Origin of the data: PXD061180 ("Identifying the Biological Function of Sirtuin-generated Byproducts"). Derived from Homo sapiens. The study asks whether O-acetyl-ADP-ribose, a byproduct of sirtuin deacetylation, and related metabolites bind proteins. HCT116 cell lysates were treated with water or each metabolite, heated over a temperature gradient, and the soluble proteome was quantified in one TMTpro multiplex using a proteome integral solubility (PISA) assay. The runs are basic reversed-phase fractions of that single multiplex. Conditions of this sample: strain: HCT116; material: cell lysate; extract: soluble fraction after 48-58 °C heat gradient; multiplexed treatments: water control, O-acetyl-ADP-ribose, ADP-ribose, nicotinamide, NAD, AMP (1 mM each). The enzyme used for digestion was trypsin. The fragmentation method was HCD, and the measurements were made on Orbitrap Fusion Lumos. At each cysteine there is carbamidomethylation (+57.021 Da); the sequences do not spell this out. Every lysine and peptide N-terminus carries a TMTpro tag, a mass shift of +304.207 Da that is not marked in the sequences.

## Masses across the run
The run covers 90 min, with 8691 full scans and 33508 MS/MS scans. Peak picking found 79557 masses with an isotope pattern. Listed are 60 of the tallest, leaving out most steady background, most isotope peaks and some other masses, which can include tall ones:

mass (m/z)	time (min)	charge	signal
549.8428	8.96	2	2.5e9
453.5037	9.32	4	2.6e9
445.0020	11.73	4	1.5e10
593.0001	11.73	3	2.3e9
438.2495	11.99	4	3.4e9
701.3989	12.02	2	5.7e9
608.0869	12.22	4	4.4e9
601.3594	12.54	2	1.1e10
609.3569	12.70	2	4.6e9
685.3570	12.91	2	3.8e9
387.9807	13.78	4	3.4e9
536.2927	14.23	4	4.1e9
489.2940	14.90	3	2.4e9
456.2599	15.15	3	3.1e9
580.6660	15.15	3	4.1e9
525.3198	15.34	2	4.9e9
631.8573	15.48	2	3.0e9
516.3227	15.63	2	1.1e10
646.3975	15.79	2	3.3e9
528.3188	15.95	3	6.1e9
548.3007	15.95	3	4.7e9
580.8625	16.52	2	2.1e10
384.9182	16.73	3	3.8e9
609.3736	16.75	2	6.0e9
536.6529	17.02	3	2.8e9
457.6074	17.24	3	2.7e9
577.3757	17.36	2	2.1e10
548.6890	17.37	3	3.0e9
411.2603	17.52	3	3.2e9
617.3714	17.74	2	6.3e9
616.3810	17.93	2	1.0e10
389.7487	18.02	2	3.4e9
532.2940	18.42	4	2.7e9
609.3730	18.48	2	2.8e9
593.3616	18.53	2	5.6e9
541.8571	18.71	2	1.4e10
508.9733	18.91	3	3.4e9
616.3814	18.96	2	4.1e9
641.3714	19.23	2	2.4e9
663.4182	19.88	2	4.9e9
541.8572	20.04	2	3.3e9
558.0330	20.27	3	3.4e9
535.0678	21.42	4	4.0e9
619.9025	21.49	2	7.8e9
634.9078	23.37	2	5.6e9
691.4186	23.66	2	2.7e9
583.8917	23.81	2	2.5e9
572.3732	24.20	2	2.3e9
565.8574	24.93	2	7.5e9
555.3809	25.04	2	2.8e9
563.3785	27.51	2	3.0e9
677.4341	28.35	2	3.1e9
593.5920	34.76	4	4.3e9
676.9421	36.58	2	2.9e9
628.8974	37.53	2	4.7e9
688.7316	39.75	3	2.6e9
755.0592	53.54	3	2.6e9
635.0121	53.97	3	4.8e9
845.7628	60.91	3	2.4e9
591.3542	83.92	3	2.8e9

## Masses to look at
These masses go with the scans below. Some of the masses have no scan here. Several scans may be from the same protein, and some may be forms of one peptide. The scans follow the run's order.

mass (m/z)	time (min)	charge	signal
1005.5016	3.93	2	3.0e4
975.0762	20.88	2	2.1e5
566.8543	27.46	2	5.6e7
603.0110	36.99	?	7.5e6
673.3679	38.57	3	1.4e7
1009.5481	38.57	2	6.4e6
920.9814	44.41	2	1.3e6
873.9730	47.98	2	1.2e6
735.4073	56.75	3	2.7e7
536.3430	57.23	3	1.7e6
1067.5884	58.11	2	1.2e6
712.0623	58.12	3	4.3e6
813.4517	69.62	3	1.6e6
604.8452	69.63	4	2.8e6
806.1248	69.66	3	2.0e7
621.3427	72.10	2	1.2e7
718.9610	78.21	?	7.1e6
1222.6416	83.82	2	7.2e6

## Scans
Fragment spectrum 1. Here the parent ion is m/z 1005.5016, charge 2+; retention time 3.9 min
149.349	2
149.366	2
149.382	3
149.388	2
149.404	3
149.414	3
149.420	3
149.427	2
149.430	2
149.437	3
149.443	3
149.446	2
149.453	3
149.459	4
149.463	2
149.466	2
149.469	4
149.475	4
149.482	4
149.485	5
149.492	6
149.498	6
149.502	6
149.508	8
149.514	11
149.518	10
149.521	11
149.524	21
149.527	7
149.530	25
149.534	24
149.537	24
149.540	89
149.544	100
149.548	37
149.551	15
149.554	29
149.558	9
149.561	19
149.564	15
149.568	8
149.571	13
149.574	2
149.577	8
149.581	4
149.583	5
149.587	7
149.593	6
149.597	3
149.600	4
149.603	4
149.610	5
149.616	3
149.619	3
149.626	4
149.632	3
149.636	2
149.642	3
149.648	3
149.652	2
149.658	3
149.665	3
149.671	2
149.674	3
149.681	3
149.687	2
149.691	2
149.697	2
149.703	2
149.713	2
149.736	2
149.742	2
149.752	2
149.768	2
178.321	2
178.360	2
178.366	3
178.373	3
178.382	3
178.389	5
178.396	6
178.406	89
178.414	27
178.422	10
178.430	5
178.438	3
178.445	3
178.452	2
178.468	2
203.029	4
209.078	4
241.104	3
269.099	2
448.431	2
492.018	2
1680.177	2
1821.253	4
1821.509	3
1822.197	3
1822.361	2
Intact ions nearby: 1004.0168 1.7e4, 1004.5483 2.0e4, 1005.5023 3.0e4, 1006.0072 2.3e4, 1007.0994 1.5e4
Ion assignments: none made
Interpretation: no confident match

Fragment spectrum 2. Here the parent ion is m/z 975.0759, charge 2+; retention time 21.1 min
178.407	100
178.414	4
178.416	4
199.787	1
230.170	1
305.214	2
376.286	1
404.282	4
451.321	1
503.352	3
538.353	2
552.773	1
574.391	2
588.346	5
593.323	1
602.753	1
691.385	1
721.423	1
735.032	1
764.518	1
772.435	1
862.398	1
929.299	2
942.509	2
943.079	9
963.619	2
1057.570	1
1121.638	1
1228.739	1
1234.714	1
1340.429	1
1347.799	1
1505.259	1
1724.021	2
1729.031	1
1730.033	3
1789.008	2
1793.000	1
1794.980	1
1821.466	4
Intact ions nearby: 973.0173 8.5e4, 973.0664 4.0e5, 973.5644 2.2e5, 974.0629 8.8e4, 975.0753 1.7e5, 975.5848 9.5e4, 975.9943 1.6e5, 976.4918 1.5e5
Ion assignments: none made
Interpretation: unknown

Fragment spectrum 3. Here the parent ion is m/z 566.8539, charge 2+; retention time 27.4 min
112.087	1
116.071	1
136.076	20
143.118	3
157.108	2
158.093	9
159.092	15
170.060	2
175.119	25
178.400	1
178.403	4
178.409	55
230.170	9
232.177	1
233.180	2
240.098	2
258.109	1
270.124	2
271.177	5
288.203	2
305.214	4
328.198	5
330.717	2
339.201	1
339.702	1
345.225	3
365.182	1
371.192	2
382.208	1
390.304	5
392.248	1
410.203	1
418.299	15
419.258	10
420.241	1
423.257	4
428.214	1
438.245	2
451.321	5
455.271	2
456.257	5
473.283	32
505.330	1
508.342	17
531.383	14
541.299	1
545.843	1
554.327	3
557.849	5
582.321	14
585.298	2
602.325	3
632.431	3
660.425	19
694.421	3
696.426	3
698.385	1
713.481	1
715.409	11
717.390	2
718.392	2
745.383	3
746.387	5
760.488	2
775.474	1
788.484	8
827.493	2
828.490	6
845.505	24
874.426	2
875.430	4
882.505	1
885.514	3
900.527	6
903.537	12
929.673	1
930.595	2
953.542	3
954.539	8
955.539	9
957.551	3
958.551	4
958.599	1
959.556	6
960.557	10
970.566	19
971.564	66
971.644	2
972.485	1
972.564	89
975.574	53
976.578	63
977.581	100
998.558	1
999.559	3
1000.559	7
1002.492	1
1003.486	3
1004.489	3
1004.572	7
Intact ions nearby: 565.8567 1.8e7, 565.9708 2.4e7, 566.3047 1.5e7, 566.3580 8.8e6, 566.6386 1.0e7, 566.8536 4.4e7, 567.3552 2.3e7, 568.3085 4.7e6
Ion assignments: 112.087 immonium R-NH3; 157.108 y1-H2O+; 158.093 y1-NH3+; 175.119 y1+; 271.177 y2-NH3+; 288.203 y2+; 305.214 tag ion; 328.198 y3-NH3+; 345.225 y3+; 371.192 int(LEQ); 390.304 a1+; 418.299 b1+; 428.214 int(LEQG); 455.271 y4-H2O+; 456.257 y4-NH3+; 473.283 y4+; 531.383 b2+; 557.849 precursor-H2O++; 585.298 y5-NH3+; 602.325 y5+; 632.431 a3+; 660.425 b3+; 698.385 y6-NH3+; 715.409 y6+; 760.488 a4+; 788.484 b4+; 827.493 b5-H2O+; 845.505 b5+
Interpretation: LLEQGLR
Posterior probability: 65%
Other candidates: LLEQGIR - 35%

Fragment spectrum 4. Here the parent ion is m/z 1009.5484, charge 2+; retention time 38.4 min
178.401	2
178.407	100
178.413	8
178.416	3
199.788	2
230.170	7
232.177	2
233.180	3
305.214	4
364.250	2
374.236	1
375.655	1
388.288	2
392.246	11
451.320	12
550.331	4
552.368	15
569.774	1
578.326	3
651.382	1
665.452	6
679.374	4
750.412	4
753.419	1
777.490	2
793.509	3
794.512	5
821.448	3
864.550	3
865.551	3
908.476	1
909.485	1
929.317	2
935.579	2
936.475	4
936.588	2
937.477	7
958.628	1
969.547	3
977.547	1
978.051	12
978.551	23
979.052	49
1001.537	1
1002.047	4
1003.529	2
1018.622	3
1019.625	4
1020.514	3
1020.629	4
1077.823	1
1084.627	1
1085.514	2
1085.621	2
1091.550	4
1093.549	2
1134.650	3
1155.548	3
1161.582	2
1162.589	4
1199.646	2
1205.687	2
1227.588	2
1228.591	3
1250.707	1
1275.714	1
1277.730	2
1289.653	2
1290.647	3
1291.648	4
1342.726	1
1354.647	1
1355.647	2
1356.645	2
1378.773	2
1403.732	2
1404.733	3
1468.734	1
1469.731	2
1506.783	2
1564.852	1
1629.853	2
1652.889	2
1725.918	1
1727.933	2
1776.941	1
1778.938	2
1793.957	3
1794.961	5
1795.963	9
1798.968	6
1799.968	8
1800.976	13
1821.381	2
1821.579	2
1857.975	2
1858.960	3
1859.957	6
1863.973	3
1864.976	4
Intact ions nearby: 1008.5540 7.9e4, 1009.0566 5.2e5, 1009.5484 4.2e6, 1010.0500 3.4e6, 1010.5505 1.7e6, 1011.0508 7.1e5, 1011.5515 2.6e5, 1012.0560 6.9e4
Ion assignments: 305.214 tag ion; 364.250 a1+; 392.246 b1+; 451.320 y1+; 550.331 a2+; 552.368 y2+; 578.326 b2+; 651.382 a3+; 665.452 y3+; 679.374 b3+; 750.412 b4+; 793.509 y4+; 821.448 b5+; 864.550 y5+; 908.476 a6+; 909.485 a6+ isotope; 935.579 y6+; 936.475 b6+; 977.547 precursor-CH4SO++; 1018.622 y7-CH4SO+; 1161.582 b9-CH4SO+; 1289.653 b10-CH4SO+
Interpretation: SWTAADM[Oxidation]AAQITK
Posterior probability: 99%
Other candidates: none in contention

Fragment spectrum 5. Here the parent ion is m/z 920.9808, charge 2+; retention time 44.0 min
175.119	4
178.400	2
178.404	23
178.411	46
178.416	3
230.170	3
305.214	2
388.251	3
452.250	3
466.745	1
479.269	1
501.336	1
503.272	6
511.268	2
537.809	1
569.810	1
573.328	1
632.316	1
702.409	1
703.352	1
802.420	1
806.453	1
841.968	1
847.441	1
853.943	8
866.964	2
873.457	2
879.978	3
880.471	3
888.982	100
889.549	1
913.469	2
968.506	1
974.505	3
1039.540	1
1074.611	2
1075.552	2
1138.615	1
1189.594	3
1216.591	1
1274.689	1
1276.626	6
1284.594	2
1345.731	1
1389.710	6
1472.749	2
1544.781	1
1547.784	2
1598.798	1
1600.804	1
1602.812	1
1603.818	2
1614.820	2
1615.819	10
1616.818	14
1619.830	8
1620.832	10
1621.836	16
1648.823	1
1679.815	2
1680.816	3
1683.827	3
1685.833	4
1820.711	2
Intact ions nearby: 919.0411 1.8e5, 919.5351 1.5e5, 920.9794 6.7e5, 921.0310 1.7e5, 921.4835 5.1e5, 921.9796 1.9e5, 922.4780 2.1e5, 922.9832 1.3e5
Ion assignments: 175.119 y1+; 305.214 tag ion; 452.250 b1+; 501.336 b2-CH4SO+; 503.272 y4+; 632.316 y5+; 702.409 b4-CH4SO+; 703.352 y6+; 802.420 y7+; 873.457 y8+; 888.982 precursor-CH4SO++; 968.506 b6+; 974.505 y9+; 1039.540 b7+; 1074.611 b8-CH4SO+; 1075.552 y10+; 1138.615 b8+; 1189.594 y11+; 1274.689 b10-CH4SO+; 1276.626 y12+; 1345.731 b11-CH4SO+; 1389.710 y13+; 1648.823 b13-H2O+
Interpretation: M[Oxidation]LSNTTAVAEAWAR
Posterior probability: 90%
Other candidates: none in contention

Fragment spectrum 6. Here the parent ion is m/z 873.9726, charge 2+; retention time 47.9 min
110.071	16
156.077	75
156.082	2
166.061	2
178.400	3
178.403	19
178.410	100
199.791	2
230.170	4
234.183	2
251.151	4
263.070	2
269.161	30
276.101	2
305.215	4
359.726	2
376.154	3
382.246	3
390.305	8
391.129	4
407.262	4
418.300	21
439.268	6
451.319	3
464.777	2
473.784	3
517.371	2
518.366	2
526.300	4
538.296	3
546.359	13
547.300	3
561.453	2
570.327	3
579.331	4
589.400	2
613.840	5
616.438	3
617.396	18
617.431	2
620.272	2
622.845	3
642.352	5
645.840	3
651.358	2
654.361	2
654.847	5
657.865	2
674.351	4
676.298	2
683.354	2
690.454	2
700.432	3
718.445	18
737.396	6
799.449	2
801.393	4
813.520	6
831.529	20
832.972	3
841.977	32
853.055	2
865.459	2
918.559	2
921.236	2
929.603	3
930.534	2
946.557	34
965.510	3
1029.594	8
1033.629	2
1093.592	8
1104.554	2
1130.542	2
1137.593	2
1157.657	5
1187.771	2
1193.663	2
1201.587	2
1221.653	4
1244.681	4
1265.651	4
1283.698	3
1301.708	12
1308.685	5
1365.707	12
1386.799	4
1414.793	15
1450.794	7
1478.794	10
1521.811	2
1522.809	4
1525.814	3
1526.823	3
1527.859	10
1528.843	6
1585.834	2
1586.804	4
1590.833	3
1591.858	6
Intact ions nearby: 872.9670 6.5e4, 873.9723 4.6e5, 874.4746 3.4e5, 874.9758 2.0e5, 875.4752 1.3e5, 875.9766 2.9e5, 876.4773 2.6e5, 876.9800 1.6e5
Ion assignments: 110.071 immonium H; 156.077 y1+; 251.151 y2-H2O+; 263.070 int(DM[Oxidation]); 269.161 y2+; 276.101 int(M[Oxidation]Q); 305.215 tag ion; 376.154 int(LDM[Oxidation]); 382.246 y3+; 390.305 a1+; 391.129 int(DM[Oxidation]Q); 418.300 b1+; 439.268 y4+; 518.366 a2+; 526.300 y5+; 546.359 b2+; 589.400 a3+; 617.396 b3+; 654.361 y6+; 690.454 a4+; 700.432 b4-H2O+; 718.445 b4+; 737.396 y7-CH4SO+; 801.393 y7+; 813.520 b5-H2O+; 831.529 b5+; 841.977 precursor-CH4SO++; 865.459 precursor-NH3++; 918.559 a6+; 946.557 b6+; 965.510 y9-CH4SO+; 1029.594 b7-CH4SO+; 1093.592 b7+; 1137.593 y11-CH4SO+; 1157.657 b8-CH4SO+; 1193.663 a8+; 1201.587 y11+; 1221.653 b8+; 1244.681 b9-CH4SO+; 1265.651 y12-CH4SO+; 1301.708 b10-CH4SO+; 1308.685 b9+; 1365.707 b10+; 1414.793 b11-CH4SO+; 1450.794 a11+; 1478.794 b11+
Interpretation: LQATLDM[Oxidation]QSGIIH
Posterior probability: 99%
Other candidates: none in contention

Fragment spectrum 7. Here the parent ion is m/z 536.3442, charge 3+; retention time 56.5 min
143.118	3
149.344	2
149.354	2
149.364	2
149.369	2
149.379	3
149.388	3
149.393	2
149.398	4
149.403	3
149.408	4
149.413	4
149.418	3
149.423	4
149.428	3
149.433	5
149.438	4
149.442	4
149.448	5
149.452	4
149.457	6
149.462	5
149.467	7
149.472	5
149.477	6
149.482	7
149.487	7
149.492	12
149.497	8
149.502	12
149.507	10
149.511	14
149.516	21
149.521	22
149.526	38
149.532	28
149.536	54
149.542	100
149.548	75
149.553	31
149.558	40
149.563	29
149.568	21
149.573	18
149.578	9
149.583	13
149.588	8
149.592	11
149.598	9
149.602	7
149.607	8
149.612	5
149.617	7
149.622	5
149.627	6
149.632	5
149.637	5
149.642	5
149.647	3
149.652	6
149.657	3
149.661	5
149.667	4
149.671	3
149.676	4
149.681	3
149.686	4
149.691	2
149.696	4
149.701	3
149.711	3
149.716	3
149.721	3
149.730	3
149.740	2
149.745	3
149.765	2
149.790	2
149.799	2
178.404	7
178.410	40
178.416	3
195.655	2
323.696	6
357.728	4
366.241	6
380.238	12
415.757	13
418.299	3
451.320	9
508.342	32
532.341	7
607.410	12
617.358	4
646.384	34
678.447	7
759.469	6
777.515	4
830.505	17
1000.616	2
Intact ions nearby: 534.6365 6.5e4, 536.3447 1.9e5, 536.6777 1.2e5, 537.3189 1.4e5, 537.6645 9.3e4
Ion assignments: 418.299 b1+; 451.320 y1+; 508.342 y2+; 532.341 b2+; 607.410 y3+; 646.384 b3+; 678.447 y4+; 759.469 b4+; 777.515 y5+; 830.505 b5+; 1000.616 b7+
Interpretation: INNIAVAVGK
Posterior probability: 90%
Other candidates: none in contention

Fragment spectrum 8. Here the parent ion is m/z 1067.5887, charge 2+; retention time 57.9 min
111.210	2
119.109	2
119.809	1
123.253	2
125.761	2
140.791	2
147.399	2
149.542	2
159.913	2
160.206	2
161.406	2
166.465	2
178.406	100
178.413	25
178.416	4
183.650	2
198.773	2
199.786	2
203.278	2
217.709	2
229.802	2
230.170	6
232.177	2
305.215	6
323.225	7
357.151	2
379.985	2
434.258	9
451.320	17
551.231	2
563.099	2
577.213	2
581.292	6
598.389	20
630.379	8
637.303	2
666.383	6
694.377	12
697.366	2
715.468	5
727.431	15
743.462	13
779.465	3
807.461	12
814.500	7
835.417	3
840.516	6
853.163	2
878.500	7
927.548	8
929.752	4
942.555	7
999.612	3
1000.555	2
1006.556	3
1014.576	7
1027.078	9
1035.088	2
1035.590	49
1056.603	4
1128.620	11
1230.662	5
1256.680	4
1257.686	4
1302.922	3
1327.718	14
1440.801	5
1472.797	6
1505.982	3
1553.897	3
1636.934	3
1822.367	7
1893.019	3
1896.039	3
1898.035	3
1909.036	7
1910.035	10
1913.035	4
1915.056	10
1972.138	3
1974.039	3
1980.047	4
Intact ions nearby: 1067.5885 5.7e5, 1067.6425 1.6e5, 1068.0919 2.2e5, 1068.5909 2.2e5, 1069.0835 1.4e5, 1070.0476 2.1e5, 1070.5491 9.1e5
Ion assignments: 305.215 tag ion; 434.258 b1+; 451.320 y1+; 581.292 b2+; 598.389 y2+; 630.379 b3-CH4SO+; 666.383 a3+; 694.377 b3+; 727.431 y3+; 743.462 b4-CH4SO+; 779.465 a4+; 807.461 b4+; 814.500 b5-CH4SO+; 840.516 y4+; 878.500 b5+; 927.548 y5+; 942.555 b6-CH4SO+; 1006.556 b6+; 1014.576 y6+; 1035.590 precursor-CH4SO++; 1056.603 b7-CH4SO+; 1128.620 y7+; 1230.662 b9-CH4SO+; 1256.680 y8+; 1257.686 y8+ isotope; 1327.718 y9+; 1440.801 y10+; 1472.797 b11-CH4SO+; 1553.897 y11+; 1636.934 y12-CH4SO+
Interpretation: EM[Oxidation]LIAQNSSLEFK
Posterior probability: 99%
Other candidates: none in contention

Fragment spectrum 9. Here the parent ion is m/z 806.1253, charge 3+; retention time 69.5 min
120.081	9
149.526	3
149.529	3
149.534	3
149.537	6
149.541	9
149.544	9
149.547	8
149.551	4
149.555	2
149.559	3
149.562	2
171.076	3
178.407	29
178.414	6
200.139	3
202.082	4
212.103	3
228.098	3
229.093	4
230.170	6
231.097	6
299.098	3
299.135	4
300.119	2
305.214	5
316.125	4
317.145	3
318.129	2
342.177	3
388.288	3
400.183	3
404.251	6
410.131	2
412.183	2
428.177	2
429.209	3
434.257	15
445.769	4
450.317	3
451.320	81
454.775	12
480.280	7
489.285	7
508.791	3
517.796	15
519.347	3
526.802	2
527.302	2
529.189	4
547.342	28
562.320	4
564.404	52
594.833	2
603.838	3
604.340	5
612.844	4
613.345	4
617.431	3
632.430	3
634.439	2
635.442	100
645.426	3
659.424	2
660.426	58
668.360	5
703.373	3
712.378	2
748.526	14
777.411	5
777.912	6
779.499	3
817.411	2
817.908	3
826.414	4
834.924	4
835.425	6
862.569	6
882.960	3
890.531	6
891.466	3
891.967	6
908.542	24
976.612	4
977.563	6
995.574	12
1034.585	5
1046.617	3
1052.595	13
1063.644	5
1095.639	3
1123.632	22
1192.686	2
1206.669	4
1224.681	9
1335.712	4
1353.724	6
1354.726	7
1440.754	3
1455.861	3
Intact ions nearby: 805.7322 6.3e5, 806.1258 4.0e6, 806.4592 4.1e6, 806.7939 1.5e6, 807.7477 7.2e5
Ion assignments: 120.081 immonium F; 202.082 int(SN); 229.093 int(NN); 231.097 int(TE); 300.119 int(TES-H2O); 305.214 tag ion; 316.125 int(SNN); 317.145 int(TSGA); 318.129 int(TES); 342.177 int(NNI); 429.209 int(SNNI); 434.257 b1+; 451.320 y1+; 519.347 a2+; 547.342 b2+; 564.404 y2+; 617.431 y3-H2O+; 632.430 a3+; 635.442 y3+; 660.426 b3+; 748.526 y4+; 862.569 y5+; 890.531 b5-H2O+; 908.542 b5+; 976.612 y6+; 977.563 b6-H2O+; 995.574 b6+; 1034.585 b7-H2O+; 1046.617 y7-NH3+; 1052.595 b7+; 1063.644 y7+; 1095.639 a8+; 1123.632 b8+; 1192.686 y8+; 1206.669 b9-H2O+; 1224.681 b9+; 1335.712 b10-H2O+; 1353.724 b10+; 1354.726 b10+ isotope; 1440.754 b11+
Interpretation: EIIFTSGATESNNIAIK
Posterior probability: 99%
Other candidates: none in contention

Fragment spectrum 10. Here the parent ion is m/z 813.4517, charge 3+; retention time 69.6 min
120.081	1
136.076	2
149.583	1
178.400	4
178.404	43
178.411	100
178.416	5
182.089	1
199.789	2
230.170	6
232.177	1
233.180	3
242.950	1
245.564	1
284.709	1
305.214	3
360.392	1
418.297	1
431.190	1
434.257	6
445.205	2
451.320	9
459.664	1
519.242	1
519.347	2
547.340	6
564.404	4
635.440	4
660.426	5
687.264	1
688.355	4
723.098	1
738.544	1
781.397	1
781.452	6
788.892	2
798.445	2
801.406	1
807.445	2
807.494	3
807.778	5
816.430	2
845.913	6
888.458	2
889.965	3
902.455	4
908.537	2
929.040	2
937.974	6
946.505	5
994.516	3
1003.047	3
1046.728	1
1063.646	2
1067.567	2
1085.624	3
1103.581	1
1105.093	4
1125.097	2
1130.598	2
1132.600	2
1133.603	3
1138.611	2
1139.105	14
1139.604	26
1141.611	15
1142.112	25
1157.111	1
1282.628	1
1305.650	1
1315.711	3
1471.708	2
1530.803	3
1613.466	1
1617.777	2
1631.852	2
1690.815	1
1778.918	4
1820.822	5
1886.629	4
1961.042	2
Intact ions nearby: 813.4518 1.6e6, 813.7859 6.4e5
Against scan 9, this peptide measures about 21.98 Da heavier. The peaks in common include scan 9's b1+, b2+, b3+, b5+, y1+, y2+, y3+ and y7+.
Ion assignments: 120.081 immonium F; 305.214 tag ion; 434.257 b1+; 451.320 y1+; 519.347 a2+; 547.340 b2+; 564.404 y2+; 635.440 y3+; 660.426 b3+; 807.445 precursor-H2O+++; 807.494 b4+; 807.778 precursor-NH3+++; 816.430 y13++; 889.965 y14++; 908.537 b5+; 946.505 y15++; 1003.047 y16++; 1063.646 y7+; 1315.711 y9+; 1530.803 y12+; 1631.852 y13+; 1690.815 b13+; 1778.918 y14+
Interpretation: EIIFTSGATESNNIAIK plus a sodium ion in place of a proton (+21.982 Da), site not determined
Posterior probability: 90%
Other candidates: none in contention

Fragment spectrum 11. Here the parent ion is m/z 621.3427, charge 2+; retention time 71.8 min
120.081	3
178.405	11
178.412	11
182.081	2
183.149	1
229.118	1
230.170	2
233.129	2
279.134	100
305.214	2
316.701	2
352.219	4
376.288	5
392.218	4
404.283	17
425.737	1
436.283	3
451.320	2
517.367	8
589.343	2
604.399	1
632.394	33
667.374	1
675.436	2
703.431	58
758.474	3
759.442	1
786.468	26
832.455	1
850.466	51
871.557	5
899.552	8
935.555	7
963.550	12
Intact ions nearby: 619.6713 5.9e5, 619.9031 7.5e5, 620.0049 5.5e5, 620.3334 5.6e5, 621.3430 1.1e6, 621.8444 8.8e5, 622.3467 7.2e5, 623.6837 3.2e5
Ion assignments: 182.081 y1+; 229.118 int(LD); 279.134 y2+; 305.214 tag ion; 376.288 a1+; 392.218 y3+; 404.283 b1+; 517.367 b2+; 589.343 precursor-CH4SO++; 604.399 a3+; 632.394 b3+; 675.436 a4+; 703.431 b4+; 786.468 b5-CH4SO+; 832.455 b5-H2O+; 850.466 b5+; 899.552 b6-CH4SO+; 935.555 a6+; 963.550 b6+
Interpretation: VLDAM[Oxidation]LPY
Posterior probability: 99%
Other candidates: none in contention

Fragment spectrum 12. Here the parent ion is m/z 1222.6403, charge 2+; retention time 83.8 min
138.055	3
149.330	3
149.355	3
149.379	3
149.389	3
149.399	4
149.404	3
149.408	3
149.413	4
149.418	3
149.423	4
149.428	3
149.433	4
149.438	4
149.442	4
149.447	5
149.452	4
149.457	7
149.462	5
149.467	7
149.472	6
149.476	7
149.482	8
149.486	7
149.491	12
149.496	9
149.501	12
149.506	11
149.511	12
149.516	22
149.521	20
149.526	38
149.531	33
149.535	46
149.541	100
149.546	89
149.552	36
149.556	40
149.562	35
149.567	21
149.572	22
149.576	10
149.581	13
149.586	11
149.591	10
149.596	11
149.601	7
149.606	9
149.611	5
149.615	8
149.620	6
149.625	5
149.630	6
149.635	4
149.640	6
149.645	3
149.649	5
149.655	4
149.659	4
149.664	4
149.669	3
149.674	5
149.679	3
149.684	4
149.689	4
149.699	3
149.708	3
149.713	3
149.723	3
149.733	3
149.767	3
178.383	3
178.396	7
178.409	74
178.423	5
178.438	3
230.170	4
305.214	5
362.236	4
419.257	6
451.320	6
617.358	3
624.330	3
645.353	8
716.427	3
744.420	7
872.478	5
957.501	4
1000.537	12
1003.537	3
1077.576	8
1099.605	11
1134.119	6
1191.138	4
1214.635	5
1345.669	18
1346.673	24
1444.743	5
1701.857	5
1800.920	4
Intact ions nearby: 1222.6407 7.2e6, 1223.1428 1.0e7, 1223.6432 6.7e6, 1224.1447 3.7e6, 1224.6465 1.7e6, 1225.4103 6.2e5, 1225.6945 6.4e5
Ion assignments: 305.214 tag ion; 362.236 b1+; 419.257 b2+; 617.358 a4+; 645.353 b4+; 716.427 a5+; 744.420 b5+; 872.478 b6+; 1000.537 b7+; 1003.537 b16++; 1099.605 b8+; 1345.669 y11+; 1346.673 y11+ isotope; 1444.743 y12+
Interpretation: GGPEVQQVPAGERPLWFIC
Posterior probability: 45%
Other candidates: none in contention

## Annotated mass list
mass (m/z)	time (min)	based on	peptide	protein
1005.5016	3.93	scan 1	unlabelled	-
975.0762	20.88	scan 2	unlabelled	-
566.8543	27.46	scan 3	LLEQGLR (I or L uncertain)	FASN (or a close relative)
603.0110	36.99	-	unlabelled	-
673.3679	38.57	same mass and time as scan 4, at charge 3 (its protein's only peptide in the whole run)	SWTAADM[Oxidation]AAQITK	HLA-A (or a close relative) (rests on one peptide)
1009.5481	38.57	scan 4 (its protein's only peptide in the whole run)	SWTAADM[Oxidation]AAQITK	HLA-A (or a close relative) (rests on one peptide)
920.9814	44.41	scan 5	M[Oxidation]LSNTTAVAEAWAR	TUBA1C
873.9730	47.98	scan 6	LQATLDM[Oxidation]QSGIIH	PSMD11
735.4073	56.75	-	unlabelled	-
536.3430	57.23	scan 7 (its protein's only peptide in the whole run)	INNIAVAVGK	GPR180 (rests on one peptide)
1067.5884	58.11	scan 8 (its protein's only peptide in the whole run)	EM[Oxidation]LIAQNSSLEFK	RMND5A (rests on one peptide)
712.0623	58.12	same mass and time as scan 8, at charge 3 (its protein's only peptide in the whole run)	EM[Oxidation]LIAQNSSLEFK	RMND5A (rests on one peptide)
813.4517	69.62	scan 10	EIIFTSGATESNNIAIK plus a sodium ion in place of a proton (+21.982 Da), site not determined	NFS1
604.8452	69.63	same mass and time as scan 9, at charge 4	EIIFTSGATESNNIAIK	NFS1
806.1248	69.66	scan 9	EIIFTSGATESNNIAIK	NFS1
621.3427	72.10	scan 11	VLDAM[Oxidation]LPY	NFS1
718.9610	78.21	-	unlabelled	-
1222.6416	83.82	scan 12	GGPEVQQVPAGERPLWFIC (only a guess)	FASN, if the peptide is right

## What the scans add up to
- Scans 9, 10 and 11: 2 peptides of Cysteine desulfurase (NFS1, Q9Y697). These scans cover residues 73-80 and 120-136 of its 457 residues.